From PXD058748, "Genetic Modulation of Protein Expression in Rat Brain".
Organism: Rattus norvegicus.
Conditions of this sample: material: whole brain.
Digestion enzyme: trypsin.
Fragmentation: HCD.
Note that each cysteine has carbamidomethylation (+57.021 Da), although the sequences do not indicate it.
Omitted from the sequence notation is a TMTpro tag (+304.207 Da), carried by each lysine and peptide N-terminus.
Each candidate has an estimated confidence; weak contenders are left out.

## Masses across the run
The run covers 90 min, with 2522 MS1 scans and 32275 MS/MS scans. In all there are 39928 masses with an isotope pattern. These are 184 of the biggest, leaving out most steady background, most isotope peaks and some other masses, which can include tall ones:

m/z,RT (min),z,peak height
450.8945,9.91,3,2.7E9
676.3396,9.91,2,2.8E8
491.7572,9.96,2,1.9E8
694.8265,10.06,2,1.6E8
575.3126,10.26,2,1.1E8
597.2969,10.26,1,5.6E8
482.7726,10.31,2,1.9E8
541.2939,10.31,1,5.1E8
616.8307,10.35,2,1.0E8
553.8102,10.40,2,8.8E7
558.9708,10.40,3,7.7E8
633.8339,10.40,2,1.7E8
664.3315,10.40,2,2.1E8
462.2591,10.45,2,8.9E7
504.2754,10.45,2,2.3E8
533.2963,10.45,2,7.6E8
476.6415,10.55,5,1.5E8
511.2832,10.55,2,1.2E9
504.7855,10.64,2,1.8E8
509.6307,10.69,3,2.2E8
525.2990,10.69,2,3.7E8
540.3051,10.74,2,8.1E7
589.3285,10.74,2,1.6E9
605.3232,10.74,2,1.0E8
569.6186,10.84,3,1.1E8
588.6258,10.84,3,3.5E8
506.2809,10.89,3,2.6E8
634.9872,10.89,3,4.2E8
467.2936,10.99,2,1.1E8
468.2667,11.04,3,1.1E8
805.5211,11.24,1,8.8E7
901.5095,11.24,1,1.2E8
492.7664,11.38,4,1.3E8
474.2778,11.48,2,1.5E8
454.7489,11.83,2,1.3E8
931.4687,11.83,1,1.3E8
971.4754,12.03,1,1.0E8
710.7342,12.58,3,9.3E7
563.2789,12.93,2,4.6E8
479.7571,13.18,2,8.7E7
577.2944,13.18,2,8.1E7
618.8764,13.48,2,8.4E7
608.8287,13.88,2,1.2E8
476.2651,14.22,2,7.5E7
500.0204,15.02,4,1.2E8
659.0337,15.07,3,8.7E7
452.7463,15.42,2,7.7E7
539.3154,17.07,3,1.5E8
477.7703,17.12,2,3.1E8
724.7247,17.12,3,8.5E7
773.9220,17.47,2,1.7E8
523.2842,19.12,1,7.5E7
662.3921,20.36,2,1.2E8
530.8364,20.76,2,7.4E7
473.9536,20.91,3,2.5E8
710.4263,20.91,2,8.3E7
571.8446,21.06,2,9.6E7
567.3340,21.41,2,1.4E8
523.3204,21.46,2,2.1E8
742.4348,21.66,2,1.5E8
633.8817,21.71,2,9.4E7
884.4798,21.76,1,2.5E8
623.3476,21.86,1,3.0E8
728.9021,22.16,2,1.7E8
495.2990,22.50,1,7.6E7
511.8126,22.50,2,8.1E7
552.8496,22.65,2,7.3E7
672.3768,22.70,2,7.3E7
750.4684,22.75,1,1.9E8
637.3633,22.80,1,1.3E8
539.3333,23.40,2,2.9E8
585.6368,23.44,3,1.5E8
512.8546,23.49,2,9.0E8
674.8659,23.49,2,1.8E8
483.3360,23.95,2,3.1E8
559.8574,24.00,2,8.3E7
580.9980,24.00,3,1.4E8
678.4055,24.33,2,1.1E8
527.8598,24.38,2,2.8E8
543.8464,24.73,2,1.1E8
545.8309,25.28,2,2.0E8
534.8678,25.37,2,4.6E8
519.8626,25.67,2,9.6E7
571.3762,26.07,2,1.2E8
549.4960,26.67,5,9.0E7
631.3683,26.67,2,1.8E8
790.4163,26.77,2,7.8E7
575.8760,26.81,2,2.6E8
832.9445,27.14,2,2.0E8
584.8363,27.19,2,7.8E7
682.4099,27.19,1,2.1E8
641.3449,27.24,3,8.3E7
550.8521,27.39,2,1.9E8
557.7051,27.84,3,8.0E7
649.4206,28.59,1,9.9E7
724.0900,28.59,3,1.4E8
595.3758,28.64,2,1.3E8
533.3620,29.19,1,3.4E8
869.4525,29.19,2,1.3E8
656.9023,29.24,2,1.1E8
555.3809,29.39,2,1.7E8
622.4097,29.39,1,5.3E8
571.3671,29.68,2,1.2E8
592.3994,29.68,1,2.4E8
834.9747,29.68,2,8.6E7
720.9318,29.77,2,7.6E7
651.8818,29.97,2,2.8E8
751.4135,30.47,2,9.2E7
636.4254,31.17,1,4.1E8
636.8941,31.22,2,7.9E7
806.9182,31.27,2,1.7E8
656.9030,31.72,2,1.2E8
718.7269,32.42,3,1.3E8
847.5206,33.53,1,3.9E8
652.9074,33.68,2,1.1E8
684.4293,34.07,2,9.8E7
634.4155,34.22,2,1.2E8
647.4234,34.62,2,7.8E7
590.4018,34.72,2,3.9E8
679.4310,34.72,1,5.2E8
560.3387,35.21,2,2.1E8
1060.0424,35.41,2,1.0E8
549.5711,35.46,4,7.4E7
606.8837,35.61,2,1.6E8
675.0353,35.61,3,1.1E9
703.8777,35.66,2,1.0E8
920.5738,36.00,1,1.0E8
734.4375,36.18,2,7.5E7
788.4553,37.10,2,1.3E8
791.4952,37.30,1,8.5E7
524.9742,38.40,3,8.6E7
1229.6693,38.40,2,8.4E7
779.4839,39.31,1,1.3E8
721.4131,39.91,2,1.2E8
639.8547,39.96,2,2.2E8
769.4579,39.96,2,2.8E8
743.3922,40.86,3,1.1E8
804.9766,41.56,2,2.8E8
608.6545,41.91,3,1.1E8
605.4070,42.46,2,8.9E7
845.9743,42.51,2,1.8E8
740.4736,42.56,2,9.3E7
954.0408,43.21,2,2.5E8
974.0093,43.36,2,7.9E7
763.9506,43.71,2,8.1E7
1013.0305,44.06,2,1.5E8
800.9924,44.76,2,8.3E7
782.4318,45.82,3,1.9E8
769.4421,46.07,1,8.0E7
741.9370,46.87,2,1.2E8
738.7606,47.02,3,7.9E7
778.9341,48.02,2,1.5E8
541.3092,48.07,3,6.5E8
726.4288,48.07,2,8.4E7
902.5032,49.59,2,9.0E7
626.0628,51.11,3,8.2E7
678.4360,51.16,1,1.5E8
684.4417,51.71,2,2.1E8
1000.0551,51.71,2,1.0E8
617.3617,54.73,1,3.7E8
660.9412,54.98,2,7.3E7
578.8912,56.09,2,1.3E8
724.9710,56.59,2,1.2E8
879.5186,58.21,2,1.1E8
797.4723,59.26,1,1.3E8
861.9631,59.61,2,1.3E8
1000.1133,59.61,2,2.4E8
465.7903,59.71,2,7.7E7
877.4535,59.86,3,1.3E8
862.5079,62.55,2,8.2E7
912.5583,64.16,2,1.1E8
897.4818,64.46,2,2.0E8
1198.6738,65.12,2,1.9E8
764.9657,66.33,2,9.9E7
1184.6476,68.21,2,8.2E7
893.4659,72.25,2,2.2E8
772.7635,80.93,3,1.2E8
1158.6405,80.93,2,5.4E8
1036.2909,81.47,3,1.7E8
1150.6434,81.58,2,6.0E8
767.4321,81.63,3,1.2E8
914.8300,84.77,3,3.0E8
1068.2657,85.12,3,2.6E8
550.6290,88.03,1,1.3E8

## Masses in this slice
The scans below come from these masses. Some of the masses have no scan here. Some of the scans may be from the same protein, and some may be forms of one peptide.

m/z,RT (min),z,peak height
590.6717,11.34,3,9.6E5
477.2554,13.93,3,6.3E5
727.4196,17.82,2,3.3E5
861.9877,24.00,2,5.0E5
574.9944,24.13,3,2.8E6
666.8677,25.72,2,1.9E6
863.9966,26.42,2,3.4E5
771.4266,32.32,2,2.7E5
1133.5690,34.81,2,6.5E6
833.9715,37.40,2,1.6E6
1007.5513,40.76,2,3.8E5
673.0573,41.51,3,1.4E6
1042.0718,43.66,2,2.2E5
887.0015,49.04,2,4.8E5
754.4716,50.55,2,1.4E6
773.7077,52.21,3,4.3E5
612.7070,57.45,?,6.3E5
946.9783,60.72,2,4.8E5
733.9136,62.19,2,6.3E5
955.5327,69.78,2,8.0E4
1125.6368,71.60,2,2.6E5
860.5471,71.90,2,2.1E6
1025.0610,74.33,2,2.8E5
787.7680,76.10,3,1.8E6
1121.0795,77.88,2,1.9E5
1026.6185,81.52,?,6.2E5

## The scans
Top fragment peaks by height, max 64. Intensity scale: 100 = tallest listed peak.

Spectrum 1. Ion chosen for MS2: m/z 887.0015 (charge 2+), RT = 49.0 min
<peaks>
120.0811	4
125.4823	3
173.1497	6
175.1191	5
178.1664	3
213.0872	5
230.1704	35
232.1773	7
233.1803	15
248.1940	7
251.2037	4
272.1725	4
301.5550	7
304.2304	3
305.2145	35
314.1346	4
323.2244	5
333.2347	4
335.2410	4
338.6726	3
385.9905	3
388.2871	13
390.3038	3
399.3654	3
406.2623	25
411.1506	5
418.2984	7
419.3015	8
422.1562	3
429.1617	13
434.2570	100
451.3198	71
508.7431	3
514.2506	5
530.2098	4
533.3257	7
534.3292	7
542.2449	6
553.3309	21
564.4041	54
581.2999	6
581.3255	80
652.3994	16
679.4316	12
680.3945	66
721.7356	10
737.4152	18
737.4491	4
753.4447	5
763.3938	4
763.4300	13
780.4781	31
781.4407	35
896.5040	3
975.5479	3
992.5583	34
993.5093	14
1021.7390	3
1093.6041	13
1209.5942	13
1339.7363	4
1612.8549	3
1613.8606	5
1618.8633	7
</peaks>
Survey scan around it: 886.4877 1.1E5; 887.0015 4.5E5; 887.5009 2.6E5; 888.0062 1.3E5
Potential peptides:
  EFVTPDTDIK | firm
Fragment ions:
F immonium	120.0811
PD internal	213.0872
whole tag	305.2145
TPD internal	314.1346
a1	406.2623
PDTD internal	429.1617
b1	434.2570
y1	451.3198
PDTDI internal	542.2449
a2	553.3309
y2	564.4041
b2	581.3255
a3	652.3994
y3	679.4316
b3	680.3945
a4	753.4447
b4-H2O	763.4300
y4	780.4781
b4	781.4407
y6	992.5583
y7	1093.6041
b8	1209.5942
y9	1339.7363

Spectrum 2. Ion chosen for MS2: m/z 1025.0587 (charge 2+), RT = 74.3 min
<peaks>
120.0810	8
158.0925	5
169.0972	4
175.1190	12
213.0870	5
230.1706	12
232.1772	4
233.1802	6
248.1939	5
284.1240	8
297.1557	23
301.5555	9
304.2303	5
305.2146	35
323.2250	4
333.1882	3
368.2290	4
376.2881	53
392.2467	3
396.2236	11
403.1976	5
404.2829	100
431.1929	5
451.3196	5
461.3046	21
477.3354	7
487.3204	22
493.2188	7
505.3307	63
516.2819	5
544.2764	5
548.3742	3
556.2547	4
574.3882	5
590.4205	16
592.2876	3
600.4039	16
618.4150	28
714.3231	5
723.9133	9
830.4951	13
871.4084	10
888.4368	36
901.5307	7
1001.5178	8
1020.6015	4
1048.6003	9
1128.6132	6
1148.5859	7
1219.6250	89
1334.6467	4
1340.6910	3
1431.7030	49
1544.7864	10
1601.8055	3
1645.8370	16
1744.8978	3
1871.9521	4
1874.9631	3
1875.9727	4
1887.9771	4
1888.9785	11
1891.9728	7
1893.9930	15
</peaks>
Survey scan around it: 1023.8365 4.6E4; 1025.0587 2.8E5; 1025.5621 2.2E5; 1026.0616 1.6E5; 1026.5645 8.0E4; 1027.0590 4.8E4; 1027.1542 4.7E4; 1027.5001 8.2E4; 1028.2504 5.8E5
Potential peptides:
  VTLPDAFLPAQVCSAR | firm
Fragment ions:
F immonium	120.0810
y1-NH3	158.0925
PA internal	169.0972
y1	175.1190
PD internal	213.0870
PDA internal	284.1240
PAQ internal	297.1557
whole tag	305.2146
y3	333.1882
a1	376.2881
PAQV internal	396.2236
b1	404.2829
PDAF internal	431.1929
a2	477.3354
b2-H2O	487.3204
y4	493.2188
b2	505.3307
PDAFL internal	544.2764
PAQVC internal	556.2547
a3	590.4205
y5	592.2876
b3-H2O	600.4039
b3	618.4150
b5	830.4951
y8-NH3	871.4084
y8	888.4368
b6	901.5307
y9	1001.5178
a7	1020.6015
b7	1048.6003
y10	1148.5859
y11	1219.6250
y12	1334.6467
y13	1431.7030
y14	1544.7864
y15	1645.8370

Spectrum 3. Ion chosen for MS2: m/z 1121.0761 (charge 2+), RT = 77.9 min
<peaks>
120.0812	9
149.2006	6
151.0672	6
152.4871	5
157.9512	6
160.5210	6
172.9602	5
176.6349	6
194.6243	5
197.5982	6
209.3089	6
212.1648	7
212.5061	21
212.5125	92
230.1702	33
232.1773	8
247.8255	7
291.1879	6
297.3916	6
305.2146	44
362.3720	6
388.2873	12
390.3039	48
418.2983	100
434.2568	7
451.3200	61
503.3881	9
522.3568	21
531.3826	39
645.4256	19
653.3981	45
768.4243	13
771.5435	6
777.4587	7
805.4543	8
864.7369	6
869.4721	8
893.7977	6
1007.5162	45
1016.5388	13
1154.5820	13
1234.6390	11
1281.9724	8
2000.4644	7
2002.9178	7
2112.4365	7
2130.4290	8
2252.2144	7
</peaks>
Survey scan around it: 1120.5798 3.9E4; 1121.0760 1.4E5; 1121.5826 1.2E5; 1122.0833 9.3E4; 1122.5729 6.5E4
Potential peptides:
  LLNCSDFAFTDMAK | good
Fragment ions:
F immonium	120.0812
whole tag	305.2146
a1	390.3039
b1	418.2983
y1	451.3200
a2	503.3881
y2	522.3568
b2	531.3826
b3	645.4256
y3	653.3981
y4	768.4243
a4	777.4587
b4	805.4543
y5	869.4721
b6	1007.5162
y6	1016.5388
b7	1154.5820
y8	1234.6390

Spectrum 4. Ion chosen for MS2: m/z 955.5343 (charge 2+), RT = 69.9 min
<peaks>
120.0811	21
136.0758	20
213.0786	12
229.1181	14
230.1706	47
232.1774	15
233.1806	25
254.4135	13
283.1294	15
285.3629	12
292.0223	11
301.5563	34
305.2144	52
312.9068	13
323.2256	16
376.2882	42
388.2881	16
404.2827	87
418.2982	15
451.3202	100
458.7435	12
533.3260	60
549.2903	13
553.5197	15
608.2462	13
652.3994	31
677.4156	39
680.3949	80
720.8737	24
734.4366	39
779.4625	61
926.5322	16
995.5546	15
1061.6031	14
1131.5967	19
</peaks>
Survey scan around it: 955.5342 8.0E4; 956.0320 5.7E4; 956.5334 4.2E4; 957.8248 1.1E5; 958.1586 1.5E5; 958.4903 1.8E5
Potential peptides:
  VEFVFSYGPEK | firm
Fragment ions:
F immonium	120.0811
Y immonium	136.0758
whole tag	305.2144
a1	376.2882
b1	404.2827
y1	451.3202
b2	533.3260
a3	652.3994
y3	677.4156
b3	680.3949
y4	734.4366
b4	779.4625
b5	926.5322
b6-H2O	995.5546
y7	1131.5967

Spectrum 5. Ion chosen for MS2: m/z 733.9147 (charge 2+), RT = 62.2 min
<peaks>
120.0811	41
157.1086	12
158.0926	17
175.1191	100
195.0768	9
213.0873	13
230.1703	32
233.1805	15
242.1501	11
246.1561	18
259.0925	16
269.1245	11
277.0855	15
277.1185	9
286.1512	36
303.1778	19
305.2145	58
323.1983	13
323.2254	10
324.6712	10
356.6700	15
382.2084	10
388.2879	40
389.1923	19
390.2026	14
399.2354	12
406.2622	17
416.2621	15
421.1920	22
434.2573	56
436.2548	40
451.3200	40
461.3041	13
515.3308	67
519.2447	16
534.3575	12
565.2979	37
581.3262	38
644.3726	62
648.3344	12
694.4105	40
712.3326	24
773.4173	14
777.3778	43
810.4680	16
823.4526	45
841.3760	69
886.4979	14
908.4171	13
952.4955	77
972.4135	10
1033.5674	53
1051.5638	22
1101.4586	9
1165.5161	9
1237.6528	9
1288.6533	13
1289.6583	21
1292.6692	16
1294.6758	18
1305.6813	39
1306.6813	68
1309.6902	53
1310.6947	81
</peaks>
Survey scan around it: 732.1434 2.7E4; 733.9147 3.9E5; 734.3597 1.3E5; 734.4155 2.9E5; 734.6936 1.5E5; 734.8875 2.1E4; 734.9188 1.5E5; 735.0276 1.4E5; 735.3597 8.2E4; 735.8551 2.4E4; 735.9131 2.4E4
Potential peptides:
  EFLEEVIQR | firm
Fragment ions:
F immonium	120.0811
y1-H2O	157.1086
y1-NH3	158.0926
y1	175.1191
IQ internal	242.1501
EE internal	259.0925
y2-NH3	286.1512
y2	303.1778
whole tag	305.2145
FLE internal	390.2026
y3-NH3	399.2354
a1	406.2622
y3	416.2621
b1	434.2573
y4	515.3308
FLEE internal	519.2447
b2	581.3262
y5	644.3726
b3	694.4105
y6	773.4173
b4	823.4526
y7	886.4979
b5	952.4955
y8	1033.5674
b6	1051.5638

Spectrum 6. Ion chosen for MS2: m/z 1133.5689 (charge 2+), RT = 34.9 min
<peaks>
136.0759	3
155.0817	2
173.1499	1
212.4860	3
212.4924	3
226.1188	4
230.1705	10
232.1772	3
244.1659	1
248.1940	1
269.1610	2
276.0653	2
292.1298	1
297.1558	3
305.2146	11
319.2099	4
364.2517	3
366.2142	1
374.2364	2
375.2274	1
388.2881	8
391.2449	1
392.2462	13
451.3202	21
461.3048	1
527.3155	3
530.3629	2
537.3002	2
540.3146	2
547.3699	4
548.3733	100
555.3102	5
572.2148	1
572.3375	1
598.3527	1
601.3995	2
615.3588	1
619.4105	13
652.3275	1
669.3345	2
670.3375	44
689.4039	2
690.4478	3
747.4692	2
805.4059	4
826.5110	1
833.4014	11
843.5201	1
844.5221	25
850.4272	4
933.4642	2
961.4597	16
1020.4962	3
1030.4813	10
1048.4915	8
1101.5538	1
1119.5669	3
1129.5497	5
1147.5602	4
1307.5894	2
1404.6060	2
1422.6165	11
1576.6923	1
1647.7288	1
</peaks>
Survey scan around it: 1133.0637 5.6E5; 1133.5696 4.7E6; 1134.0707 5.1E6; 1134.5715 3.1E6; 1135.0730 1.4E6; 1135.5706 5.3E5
Potential peptides:
  SYDYQSVCDPGAAPK | firm
Fragment ions:
Y immonium	136.0759
PG internal	155.0817
PGA internal	226.1188
CD internal	276.0653
YQ internal	292.1298
PGAA internal	297.1558
whole tag	305.2146
a1	364.2517
b1	392.2462
y1	451.3202
a2	527.3155
y2-H2O	530.3629
b2-H2O	537.3002
y2	548.3733
b2	555.3102
y3-H2O	601.3995
y3	619.4105
b3-H2O	652.3275
b3	670.3375
y4	690.4478
y5	747.4692
a4	805.4059
b4	833.4014
y6	844.5221
a5	933.4642
b5	961.4597
a6	1020.4962
b6-H2O	1030.4813
b6	1048.4915
a7	1119.5669
b7-H2O	1129.5497
b7	1147.5602
b8	1307.5894
b9-H2O	1404.6060
b9	1422.6165
b11	1576.6923
b12	1647.7288

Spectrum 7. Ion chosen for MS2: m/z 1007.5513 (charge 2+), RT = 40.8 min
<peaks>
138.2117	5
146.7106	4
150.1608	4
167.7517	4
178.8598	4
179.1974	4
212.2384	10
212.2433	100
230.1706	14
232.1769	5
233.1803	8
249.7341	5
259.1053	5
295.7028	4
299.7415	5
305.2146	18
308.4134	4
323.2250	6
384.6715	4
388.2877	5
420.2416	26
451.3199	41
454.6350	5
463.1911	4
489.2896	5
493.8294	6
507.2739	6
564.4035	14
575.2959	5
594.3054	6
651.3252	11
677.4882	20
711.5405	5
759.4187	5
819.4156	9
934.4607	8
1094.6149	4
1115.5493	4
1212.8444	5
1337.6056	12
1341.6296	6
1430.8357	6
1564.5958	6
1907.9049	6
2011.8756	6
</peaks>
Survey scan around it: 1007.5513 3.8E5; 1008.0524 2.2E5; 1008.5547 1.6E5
Potential peptides:
  DSSGPANSTTDLLK | firm
Fragment ions:
whole tag	305.2146
b1	420.2416
y1	451.3199
b2	507.2739
y2	564.4035
b3	594.3054
b4	651.3252
y3	677.4882
b6	819.4156
b11	1337.6056

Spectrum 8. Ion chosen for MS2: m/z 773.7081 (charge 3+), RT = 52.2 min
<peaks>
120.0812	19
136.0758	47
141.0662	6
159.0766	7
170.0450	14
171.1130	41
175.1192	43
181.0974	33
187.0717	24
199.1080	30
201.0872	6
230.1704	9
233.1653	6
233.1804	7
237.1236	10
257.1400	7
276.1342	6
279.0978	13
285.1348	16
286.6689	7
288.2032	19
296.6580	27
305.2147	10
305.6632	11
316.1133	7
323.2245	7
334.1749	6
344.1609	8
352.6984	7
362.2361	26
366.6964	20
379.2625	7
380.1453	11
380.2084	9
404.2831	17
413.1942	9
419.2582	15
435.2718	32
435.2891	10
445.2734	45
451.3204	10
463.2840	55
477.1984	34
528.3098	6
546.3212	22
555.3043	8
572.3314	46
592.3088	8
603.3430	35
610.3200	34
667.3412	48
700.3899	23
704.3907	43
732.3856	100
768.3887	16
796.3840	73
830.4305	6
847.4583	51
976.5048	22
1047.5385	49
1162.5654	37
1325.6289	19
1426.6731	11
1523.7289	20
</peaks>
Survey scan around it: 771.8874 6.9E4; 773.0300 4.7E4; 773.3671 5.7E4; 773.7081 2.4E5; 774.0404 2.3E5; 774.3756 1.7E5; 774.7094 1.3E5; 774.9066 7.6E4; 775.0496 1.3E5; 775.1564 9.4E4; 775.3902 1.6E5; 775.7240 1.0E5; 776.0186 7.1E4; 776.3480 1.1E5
Potential peptides:
  GTM[Oxidation]GEPTYDAEFQHFLR | firm
Fragment ions:
F immonium	120.0812
Y immonium	136.0758
GE-CO internal	159.0766
PT-CO internal	171.1130
y1	175.1192
PT-H2O internal	181.0974
GE internal	187.0717
PT internal	199.1080
AE internal	201.0872
HF-CO internal	257.1400
FQ internal	276.1342
YD internal	279.0978
HF internal	285.1348
y4^2+	286.6689
y2	288.2032
whole tag	305.2147
DAE internal	316.1133
b1	362.2361
TYD internal	380.1453
FQH internal	413.1942
y3	435.2718
a2	435.2891
b2-H2O	445.2734
b2	463.2840
PTYD internal	477.1984
b3-CH4SO	546.3212
y4-NH3	555.3043
y4	572.3314
b3-H2O	592.3088
b4-CH4SO	603.3430
b3	610.3200
b4	667.3412
y5	700.3899
b5-CH4SO	732.3856
a5	768.3887
b5	796.3840
y6-NH3	830.4305
y6	847.4583
y7	976.5048
y8	1047.5385
y9	1162.5654
y10	1325.6289
y11	1426.6731
y12	1523.7289

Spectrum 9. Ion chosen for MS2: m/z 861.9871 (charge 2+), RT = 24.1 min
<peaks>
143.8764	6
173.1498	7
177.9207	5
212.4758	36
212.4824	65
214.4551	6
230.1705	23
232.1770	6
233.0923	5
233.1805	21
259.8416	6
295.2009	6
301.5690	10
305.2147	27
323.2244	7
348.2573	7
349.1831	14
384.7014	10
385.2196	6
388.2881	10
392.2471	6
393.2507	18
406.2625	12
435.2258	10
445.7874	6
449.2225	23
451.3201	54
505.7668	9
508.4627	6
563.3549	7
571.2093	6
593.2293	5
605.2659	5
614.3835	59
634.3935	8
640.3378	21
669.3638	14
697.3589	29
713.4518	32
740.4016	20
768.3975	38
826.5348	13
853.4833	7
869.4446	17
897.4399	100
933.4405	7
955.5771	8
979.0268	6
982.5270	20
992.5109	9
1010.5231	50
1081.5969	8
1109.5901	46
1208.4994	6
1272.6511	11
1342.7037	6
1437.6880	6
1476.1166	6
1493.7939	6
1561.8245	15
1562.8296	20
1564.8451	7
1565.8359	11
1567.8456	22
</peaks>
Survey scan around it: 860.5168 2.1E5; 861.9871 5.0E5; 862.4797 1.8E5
Potential peptides:
  SDFNEIVYK | good
Fragment ions:
whole tag	305.2147
b1	392.2471
y1	451.3201
y2	614.3835
y3	713.4518
b4	768.3975
y4	826.5348
precursor-NH3^2+	853.4833
b5	897.4399
y5	955.5771
b6-H2O	992.5109
b6	1010.5231
b7	1109.5901
b8	1272.6511

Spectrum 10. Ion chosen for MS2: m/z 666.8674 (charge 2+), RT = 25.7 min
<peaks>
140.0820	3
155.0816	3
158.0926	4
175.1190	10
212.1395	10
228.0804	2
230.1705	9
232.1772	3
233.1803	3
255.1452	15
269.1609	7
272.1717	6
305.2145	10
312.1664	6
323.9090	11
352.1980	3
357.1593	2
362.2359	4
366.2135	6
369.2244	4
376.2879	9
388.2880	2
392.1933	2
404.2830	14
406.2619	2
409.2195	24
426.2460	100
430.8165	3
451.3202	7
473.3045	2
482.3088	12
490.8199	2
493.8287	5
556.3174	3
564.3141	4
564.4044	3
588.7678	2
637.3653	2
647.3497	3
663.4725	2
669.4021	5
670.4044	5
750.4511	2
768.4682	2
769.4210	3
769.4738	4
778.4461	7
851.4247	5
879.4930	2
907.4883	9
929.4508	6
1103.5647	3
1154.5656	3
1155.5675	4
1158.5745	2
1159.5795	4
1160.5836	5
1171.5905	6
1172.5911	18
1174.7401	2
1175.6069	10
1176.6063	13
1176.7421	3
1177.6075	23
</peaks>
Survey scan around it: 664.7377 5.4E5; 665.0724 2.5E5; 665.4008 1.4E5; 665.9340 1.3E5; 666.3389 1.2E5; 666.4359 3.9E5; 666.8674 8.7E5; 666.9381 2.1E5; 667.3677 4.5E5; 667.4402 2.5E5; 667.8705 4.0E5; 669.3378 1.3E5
Potential peptides:
  VCTLEPGPR | firm
Fragment ions:
PG internal	155.0816
y1-NH3	158.0926
y1	175.1190
y2-NH3	255.1452
y2	272.1717
whole tag	305.2145
y3-NH3	312.1664
a1	376.2879
b1	404.2830
y4-NH3	409.2195
y4	426.2460
b2	564.3141
a3	637.3653
b3-H2O	647.3497
a4	750.4511
y7	769.4210
b4	778.4461
a5	879.4930
b5	907.4883
y8	929.4508

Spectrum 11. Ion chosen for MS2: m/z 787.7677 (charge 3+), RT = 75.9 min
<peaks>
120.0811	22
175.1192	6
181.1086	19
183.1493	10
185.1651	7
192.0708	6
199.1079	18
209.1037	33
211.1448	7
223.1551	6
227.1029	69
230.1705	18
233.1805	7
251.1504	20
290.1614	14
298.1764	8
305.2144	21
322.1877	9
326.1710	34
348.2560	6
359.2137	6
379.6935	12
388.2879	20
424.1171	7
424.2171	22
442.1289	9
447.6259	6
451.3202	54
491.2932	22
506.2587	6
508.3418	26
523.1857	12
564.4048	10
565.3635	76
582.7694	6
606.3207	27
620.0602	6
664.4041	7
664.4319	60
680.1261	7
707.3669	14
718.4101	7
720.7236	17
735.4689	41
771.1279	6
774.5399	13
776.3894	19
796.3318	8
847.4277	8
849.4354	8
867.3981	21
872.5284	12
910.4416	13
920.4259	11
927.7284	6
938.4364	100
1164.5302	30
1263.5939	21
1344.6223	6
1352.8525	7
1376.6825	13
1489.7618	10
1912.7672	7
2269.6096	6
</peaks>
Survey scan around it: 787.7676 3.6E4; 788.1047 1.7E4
Potential peptides:
  WDTCAPEVILHAVGGK | firm
Fragment ions:
HA-CO internal	181.1086
PE-CO internal	199.1079
HA internal	209.1037
LH-CO internal	223.1551
PE internal	227.1029
LH internal	251.1504
whole tag	305.2144
LHA internal	322.1877
PEV internal	326.1710
y1	451.3202
b1	491.2932
y2	508.3418
y3	565.3635
b2	606.3207
y4	664.4319
b3	707.3669
y5	735.4689
b12^2+	849.4354
b4	867.3981
y6	872.5284
a5	910.4416
b5-H2O	920.4259
b5	938.4364
b7	1164.5302
b8	1263.5939
b9	1376.6825
b10	1489.7618

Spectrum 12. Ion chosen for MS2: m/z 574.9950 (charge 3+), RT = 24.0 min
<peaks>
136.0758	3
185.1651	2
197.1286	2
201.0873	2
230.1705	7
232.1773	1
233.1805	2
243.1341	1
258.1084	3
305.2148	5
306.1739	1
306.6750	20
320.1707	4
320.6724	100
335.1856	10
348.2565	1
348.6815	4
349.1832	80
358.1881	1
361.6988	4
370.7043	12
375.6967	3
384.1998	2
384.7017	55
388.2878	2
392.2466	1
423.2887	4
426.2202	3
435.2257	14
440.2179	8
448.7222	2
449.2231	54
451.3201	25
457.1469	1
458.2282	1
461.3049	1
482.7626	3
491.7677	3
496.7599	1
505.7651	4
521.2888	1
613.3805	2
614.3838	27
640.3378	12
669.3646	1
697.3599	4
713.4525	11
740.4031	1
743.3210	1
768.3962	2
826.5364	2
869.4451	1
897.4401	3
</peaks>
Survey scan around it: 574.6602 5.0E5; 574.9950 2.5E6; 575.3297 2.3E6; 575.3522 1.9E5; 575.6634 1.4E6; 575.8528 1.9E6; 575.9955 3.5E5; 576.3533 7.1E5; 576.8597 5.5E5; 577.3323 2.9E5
The same neutral mass as scan 9, at another charge and at about the same time. The peaks in common include scan 9's b1, y1, y2, y3 and y4.
Potential peptides:
  SDFNEIVYK | good
Fragment ions:
Y immonium	136.0758
whole tag	305.2148
b1	392.2466
y1	451.3201
y2	614.3838
y3	713.4525
y4	826.5364

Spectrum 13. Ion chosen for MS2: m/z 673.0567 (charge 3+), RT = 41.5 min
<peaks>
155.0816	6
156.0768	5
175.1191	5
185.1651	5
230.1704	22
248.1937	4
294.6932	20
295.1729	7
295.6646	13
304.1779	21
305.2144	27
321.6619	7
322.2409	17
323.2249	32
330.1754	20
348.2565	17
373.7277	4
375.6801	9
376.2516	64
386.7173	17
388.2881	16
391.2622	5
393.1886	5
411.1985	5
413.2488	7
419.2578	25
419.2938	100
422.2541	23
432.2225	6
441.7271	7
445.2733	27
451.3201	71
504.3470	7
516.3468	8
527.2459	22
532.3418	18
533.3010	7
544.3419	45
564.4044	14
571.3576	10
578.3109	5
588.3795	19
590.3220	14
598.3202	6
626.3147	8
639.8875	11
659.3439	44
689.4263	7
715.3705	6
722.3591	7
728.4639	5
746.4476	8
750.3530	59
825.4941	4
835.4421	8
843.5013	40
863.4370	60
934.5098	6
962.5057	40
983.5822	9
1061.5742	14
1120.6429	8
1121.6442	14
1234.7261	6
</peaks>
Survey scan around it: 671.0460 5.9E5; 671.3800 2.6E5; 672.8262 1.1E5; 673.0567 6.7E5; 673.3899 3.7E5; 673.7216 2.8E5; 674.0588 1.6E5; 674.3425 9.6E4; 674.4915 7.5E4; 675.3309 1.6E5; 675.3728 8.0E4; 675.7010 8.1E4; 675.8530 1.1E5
Potential peptides:
  NNGCLVVLPGTHK | firm
Fragment ions:
y2^2+	294.6932
whole tag	305.2144
y4^2+	373.7277
a1	391.2622
PGTH internal	393.1886
y5-H2O^2+	413.2488
b1	419.2578
y5^2+	422.2541
y1	451.3201
b2	533.3010
y2-NH3	571.3576
y2	588.3795
b3	590.3220
y3	689.4263
a4	722.3591
y4	746.4476
b4	750.3530
y5-H2O	825.4941
a5	835.4421
y5	843.5013
b5	863.4370
a6	934.5098
b6	962.5057
b7	1061.5742

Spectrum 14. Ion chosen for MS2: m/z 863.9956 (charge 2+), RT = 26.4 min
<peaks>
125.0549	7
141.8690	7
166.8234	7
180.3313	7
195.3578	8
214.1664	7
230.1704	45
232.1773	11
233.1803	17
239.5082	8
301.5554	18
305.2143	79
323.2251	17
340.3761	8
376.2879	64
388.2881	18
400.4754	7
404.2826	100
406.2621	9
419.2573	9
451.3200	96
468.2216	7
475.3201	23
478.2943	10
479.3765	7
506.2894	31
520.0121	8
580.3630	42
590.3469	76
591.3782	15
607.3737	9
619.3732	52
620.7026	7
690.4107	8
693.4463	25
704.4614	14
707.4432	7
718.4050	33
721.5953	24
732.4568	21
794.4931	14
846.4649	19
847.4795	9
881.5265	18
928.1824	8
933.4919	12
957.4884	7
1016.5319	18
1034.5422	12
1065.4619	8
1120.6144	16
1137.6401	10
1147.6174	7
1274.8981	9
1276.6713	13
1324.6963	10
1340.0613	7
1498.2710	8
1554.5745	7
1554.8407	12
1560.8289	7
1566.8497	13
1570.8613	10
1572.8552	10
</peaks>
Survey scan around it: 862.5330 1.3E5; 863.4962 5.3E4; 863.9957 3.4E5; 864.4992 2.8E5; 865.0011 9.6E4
Potential peptides:
  VADQQSTLEK | firm
Fragment ions:
whole tag	305.2143
a1	376.2879
b1	404.2826
y1	451.3200
b2	475.3201
y2	580.3630
b3	590.3469
a4	690.4107
y3	693.4463
b4	718.4050
y4	794.4931
b5	846.4649
y5	881.5265
b6	933.4919
b7-H2O	1016.5319
b7	1034.5422
y7-NH3	1120.6144
y7	1137.6401
b8	1147.6174
b9	1276.6713

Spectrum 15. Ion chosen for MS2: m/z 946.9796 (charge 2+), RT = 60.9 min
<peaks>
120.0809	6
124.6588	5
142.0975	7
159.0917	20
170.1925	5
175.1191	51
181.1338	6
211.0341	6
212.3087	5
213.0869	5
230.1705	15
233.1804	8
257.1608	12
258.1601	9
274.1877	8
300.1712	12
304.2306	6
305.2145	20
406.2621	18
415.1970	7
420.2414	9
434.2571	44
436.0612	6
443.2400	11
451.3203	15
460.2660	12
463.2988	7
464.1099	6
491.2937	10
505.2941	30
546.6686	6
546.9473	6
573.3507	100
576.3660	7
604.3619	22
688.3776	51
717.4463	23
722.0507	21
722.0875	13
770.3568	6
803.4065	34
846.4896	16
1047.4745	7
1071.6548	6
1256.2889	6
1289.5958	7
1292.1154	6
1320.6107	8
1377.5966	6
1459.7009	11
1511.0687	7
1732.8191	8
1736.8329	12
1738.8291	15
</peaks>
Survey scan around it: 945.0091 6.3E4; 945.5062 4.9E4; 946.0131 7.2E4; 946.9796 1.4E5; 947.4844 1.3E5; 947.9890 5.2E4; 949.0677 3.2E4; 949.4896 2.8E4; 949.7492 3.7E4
Potential peptides:
  EAVLEEDDDLWVR | firm
Fragment ions:
W immonium	159.0917
y1	175.1191
y2-NH3	257.1608
y2	274.1877
LW internal	300.1712
whole tag	305.2145
a1	406.2621
DLW internal	415.1970
b1	434.2571
y3-NH3	443.2400
y3	460.2660
b2	505.2941
y4	573.3507
a3	576.3660
b3	604.3619
y5	688.3776
b4	717.4463
y6	803.4065
b5	846.4896
y8	1047.4745
y10	1289.5958
b9	1320.6107
y12	1459.7009

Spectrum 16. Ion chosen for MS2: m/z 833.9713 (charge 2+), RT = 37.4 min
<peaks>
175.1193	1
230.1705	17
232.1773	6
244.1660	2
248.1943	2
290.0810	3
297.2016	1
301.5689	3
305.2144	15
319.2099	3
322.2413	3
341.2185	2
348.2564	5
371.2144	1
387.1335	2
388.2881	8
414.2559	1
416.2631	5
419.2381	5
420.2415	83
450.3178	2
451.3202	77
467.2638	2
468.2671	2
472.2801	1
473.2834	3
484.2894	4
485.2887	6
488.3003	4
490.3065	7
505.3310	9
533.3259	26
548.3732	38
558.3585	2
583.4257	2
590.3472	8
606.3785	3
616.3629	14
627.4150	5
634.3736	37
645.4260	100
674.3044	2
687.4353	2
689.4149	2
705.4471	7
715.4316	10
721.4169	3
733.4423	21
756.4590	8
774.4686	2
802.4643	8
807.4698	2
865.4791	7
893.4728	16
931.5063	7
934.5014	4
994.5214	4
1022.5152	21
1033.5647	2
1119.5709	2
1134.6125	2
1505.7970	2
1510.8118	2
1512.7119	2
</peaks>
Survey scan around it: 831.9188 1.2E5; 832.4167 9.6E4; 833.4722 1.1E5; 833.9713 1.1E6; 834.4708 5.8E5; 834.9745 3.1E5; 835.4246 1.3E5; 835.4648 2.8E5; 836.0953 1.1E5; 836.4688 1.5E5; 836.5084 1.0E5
Potential peptides:
  DITVCEPPK | tentative
  DLTVCEPPK | tentative
Fragment ions (first sequence):
CE internal	290.0810
whole tag	305.2144
CEP internal	387.1335
b1	420.2415
y1	451.3202
a2	505.3310
b2	533.3259
y2	548.3732
a3	606.3785
b3-H2O	616.3629
y3-H2O	627.4150
b3	634.3736
y3	645.4260
a4	705.4471
b4-H2O	715.4316
b4	733.4423
y4-H2O	756.4590
y4	774.4686
a5	865.4791
b5	893.4728
y5	934.5014
a6	994.5214
b6	1022.5152
y6	1033.5647
b7	1119.5709
y7	1134.6125

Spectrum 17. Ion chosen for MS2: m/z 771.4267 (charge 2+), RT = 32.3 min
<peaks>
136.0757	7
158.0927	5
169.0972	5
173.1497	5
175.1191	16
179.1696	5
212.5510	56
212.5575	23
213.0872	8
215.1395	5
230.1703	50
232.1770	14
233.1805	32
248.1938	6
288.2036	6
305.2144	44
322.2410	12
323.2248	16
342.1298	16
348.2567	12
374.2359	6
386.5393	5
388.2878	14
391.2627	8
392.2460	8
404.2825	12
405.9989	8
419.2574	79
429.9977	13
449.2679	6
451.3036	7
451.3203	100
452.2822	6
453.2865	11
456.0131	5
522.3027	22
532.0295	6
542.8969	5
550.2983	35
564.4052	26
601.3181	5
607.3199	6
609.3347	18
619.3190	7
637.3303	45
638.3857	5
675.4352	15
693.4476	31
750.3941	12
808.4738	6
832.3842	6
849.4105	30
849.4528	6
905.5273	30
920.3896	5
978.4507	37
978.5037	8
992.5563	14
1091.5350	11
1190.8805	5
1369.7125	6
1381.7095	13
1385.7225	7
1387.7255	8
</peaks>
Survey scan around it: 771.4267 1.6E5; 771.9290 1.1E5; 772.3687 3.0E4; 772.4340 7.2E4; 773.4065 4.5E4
Potential peptides:
  NMSPDEIK | firm
Fragment ions:
PD internal	213.0872
whole tag	305.2144
PDE internal	342.1298
a1	391.2627
b1	419.2574
y1	451.3203
a2	522.3027
b2	550.2983
y2	564.4052
a3	609.3347
b3-H2O	619.3190
b3	637.3303
y3-H2O	675.4352
y3	693.4476
y4	808.4738
b5-NH3	832.3842
b5	849.4105
y5	905.5273
b6	978.4507
y6	992.5563
b7	1091.5350

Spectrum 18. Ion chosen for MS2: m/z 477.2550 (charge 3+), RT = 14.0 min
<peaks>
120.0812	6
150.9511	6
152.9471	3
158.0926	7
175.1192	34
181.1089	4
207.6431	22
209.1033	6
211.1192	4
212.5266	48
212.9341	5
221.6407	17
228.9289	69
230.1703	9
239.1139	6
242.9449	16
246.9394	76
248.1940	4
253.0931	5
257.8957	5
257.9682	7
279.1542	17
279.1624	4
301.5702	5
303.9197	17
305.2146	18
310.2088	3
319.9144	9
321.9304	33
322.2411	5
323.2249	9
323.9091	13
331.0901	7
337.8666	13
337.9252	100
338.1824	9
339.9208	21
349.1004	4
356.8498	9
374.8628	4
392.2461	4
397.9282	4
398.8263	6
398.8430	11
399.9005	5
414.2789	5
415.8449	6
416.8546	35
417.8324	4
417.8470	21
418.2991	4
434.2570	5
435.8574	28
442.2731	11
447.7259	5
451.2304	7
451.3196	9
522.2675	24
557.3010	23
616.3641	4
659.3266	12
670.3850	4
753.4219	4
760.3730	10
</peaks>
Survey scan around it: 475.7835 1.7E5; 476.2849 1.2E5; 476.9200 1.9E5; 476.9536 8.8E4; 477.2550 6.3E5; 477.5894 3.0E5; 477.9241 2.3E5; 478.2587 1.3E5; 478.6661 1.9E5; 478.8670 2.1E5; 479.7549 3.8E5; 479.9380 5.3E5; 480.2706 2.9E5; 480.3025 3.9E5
Potential peptides:
  HDLTHAFER | firm
Fragment ions:
F immonium	120.0812
y1-NH3	158.0926
y1	175.1192
b1^2+	221.6407
b2^2+	279.1542
whole tag	305.2146
a1	414.2789
b1	442.2731
y3	451.2304
y4	522.2675
b2	557.3010
y5	659.3266
b3	670.3850
b4-H2O	753.4219
y6	760.3730

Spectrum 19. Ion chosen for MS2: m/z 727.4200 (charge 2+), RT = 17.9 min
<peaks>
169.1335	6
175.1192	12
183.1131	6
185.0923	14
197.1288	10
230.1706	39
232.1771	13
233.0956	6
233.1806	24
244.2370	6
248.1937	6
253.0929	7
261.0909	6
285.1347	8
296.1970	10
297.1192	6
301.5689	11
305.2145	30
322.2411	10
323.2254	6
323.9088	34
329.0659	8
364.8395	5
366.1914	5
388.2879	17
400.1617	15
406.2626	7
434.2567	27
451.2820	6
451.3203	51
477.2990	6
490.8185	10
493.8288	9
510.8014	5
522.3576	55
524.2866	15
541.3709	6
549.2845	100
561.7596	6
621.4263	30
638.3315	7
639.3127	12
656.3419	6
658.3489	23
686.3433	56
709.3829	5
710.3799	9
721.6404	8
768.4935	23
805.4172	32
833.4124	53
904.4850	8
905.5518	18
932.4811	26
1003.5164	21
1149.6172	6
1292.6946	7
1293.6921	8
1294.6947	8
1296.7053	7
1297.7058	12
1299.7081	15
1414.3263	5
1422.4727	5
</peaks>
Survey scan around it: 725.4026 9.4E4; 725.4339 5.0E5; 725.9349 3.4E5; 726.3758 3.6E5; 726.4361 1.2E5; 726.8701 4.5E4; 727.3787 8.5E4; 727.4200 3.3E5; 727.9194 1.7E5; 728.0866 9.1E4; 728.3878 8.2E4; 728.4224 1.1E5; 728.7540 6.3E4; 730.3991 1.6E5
Potential peptides:
  EDHFVAK | firm
Fragment ions:
DH internal	253.0929
HF internal	285.1347
whole tag	305.2145
DHF internal	400.1617
a1	406.2626
b1	434.2567
y1	451.3203
y2	522.3576
b2	549.2845
y3	621.4263
a3	658.3489
b3	686.3433
y4	768.4935
a4	805.4172
b4	833.4124
a5	904.4850
y5	905.5518
b5	932.4811
b6	1003.5164

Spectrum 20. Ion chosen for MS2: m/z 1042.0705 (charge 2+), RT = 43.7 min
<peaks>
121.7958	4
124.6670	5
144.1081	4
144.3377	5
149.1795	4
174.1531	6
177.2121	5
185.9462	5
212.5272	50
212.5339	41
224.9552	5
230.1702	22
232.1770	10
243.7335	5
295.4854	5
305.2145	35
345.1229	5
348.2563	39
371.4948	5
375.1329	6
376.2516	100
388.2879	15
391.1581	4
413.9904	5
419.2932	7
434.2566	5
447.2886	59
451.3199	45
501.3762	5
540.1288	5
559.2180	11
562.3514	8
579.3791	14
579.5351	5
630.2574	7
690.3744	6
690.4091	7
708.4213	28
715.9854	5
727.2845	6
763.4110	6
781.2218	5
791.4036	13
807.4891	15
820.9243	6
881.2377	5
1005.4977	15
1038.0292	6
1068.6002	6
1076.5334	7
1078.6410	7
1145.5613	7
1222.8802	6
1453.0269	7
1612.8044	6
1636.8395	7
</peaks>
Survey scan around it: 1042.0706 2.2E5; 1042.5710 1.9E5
Potential peptides:
  AAPSCVDASIVEQK | firm
Fragment ions:
whole tag	305.2145
PSC internal	345.1229
a1	348.2563
CVD internal	375.1329
b1	376.2516
a2	419.2932
b2	447.2886
y1	451.3199
PSCVD internal	559.2180
y2-NH3	562.3514
y2	579.3791
PSCVDA internal	630.2574
y3-H2O	690.4091
y3	708.4213
a5	763.4110
b5	791.4036
y4	807.4891
b7	1005.4977
b8	1076.5334
y7	1078.6410
b9-H2O	1145.5613
y12	1636.8395

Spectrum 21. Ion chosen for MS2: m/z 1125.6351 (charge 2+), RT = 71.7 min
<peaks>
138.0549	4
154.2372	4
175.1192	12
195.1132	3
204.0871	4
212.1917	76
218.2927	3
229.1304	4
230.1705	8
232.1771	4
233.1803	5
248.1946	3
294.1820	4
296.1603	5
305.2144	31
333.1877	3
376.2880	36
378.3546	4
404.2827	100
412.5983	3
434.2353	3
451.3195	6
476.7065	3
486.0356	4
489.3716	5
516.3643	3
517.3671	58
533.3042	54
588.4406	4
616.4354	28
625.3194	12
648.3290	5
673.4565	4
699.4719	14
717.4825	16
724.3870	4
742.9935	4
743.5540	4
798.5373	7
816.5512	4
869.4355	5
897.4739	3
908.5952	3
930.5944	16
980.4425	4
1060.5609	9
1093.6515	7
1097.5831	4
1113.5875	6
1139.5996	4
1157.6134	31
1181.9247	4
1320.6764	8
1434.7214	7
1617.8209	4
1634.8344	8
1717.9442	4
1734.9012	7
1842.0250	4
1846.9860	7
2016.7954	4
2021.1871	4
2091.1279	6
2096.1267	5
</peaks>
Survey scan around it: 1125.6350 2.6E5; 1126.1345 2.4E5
Potential peptides:
  VLVTVNYPPTITDVTSAR | firm
Fragment ions:
y1	175.1192
PP internal	195.1132
y2-NH3	229.1304
PPT internal	296.1603
whole tag	305.2144
y3	333.1877
a1	376.2880
b1	404.2827
y4	434.2353
a2	489.3716
b2	517.3671
y5	533.3042
a3	588.4406
b3	616.4354
PPTITD internal	625.3194
y6	648.3290
b4-H2O	699.4719
b4	717.4825
b5-H2O	798.5373
b5	816.5512
b6	930.5944
y10	1060.5609
b7	1093.6515
y11-H2O	1139.5996
y11	1157.6134
y12	1320.6764
y13	1434.7214
y15-NH3	1617.8209
y15	1634.8344
y17	1846.9860

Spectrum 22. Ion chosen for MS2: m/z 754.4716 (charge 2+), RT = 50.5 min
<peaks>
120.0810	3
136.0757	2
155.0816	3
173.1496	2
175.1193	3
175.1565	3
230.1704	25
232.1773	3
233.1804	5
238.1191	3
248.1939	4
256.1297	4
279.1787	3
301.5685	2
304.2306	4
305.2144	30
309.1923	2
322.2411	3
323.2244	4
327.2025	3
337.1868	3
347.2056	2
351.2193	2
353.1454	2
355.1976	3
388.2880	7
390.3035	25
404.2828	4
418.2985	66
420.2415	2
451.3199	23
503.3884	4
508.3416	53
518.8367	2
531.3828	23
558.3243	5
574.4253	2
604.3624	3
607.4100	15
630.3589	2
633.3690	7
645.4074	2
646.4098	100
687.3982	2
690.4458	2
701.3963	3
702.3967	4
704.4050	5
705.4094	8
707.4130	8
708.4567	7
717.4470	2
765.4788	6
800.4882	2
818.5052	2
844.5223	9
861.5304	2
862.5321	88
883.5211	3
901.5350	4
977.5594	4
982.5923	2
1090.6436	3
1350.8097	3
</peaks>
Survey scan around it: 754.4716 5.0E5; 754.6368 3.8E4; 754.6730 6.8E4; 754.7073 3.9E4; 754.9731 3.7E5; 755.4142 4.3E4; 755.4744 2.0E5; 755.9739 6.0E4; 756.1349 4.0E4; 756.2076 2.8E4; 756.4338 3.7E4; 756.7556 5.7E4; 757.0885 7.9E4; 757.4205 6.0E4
Potential peptides:
  LLDPGTVGK | firm
Fragment ions:
PG internal	155.0816
PGT-H2O internal	238.1191
PGT internal	256.1297
whole tag	305.2144
PGTV internal	355.1976
a1	390.3035
b1	418.2985
y1	451.3199
a2	503.3884
y2	508.3416
b2	531.3828
y3	607.4100
b3	646.4098
y4-H2O	690.4458
y4	708.4567
y5	765.4788
b5	800.4882
y6-H2O	844.5223
y6	862.5321
b6-H2O	883.5211
b6	901.5350
y7	977.5594
b7-H2O	982.5923
y8	1090.6436

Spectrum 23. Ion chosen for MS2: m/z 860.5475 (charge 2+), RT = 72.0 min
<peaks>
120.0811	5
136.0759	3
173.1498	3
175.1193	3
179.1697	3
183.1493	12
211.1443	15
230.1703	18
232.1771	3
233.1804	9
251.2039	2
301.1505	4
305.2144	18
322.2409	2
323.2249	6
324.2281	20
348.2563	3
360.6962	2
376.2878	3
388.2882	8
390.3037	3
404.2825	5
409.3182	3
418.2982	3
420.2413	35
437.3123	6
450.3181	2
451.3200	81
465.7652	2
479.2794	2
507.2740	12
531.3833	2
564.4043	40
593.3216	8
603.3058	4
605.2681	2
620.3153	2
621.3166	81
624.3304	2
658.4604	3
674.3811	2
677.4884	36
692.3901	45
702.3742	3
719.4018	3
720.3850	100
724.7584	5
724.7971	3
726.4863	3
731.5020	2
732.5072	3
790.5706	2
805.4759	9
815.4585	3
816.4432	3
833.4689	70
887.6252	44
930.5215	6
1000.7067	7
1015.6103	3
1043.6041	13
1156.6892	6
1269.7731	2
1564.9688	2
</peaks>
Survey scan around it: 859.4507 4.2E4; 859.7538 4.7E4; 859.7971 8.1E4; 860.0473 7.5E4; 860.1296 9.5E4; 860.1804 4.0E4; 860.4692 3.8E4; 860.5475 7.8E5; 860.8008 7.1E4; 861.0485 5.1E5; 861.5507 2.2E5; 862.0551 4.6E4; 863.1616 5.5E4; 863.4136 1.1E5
Potential peptides:
  DSNVLPIIIK | firm
Fragment ions:
LP-CO internal	183.1493
LP internal	211.1443
SNV internal	301.1505
whole tag	305.2144
LPI internal	324.2281
b1	420.2413
LPII internal	437.3123
y1	451.3200
a2	479.2794
b2	507.2740
y2	564.4043
a3	593.3216
b3-H2O	603.3058
b3	621.3166
y3	677.4884
a4	692.3901
b4-H2O	702.3742
b4	720.3850
y4	790.5706
a5	805.4759
b5-H2O	815.4585
b5-NH3	816.4432
b5	833.4689
y5	887.6252
b6	930.5215
y6	1000.7067
a7	1015.6103
b7	1043.6041
b8	1156.6892
b9	1269.7731

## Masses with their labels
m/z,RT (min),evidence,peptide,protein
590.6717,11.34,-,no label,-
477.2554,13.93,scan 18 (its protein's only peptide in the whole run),HDLTHAFER,Mib2 (rests on one peptide)
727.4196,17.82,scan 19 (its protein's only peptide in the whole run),EDHFVAK,Lyst (rests on one peptide)
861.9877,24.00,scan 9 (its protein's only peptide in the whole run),SDFNEIVYK,Tmem117 (rests on one peptide)
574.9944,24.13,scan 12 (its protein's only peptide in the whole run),SDFNEIVYK,Tmem117 (rests on one peptide)
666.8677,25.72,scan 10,VCTLEPGPR,Farp1
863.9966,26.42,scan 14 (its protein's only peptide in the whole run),VADQQSTLEK,Dgcr6 (rests on one peptide)
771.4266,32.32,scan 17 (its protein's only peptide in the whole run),NMSPDEIK,Sap30bp (rests on one peptide)
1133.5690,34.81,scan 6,SYDYQSVCDPGAAPK,Cacna2d1
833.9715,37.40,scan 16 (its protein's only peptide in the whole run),DITVCEPPK (I or L uncertain),Lsm14b (rests on one peptide)
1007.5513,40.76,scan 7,DSSGPANSTTDLLK,Tns1
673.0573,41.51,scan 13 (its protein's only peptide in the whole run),NNGCLVVLPGTHK,Phyh (rests on one peptide)
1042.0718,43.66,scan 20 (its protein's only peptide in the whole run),AAPSCVDASIVEQK,Tafa2 (rests on one peptide)
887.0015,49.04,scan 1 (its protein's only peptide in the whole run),EFVTPDTDIK,Nckap1l (rests on one peptide)
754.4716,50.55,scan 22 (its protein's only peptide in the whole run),LLDPGTVGK,Nudt16 (rests on one peptide)
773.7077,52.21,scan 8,GTM[Oxidation]GEPTYDAEFQHFLR,Dync1h1
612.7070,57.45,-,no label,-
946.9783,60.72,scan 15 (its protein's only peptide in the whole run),EAVLEEDDDLWVR,Stxbp3 (rests on one peptide)
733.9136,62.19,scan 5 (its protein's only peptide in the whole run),EFLEEVIQR,Vwf (rests on one peptide)
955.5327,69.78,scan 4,VEFVFSYGPEK,Tns1
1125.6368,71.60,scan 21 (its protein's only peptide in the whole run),VLVTVNYPPTITDVTSAR,Iglon5 (rests on one peptide)
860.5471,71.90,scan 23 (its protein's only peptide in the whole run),DSNVLPIIIK,Mtif2 (rests on one peptide)
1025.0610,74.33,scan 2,VTLPDAFLPAQVCSAR,Atg9a
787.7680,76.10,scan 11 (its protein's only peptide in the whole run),WDTCAPEVILHAVGGK,Bpnt1 (rests on one peptide)
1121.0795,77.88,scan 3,LLNCSDFAFTDMAK,Vps33b
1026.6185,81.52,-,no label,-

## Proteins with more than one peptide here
- Scans 4 and 7: 2 peptides of Tensin 1 (Tns1, A0A8I6A656). These scans cover residues 473-483 and 1762-1775 of its 1916 residues.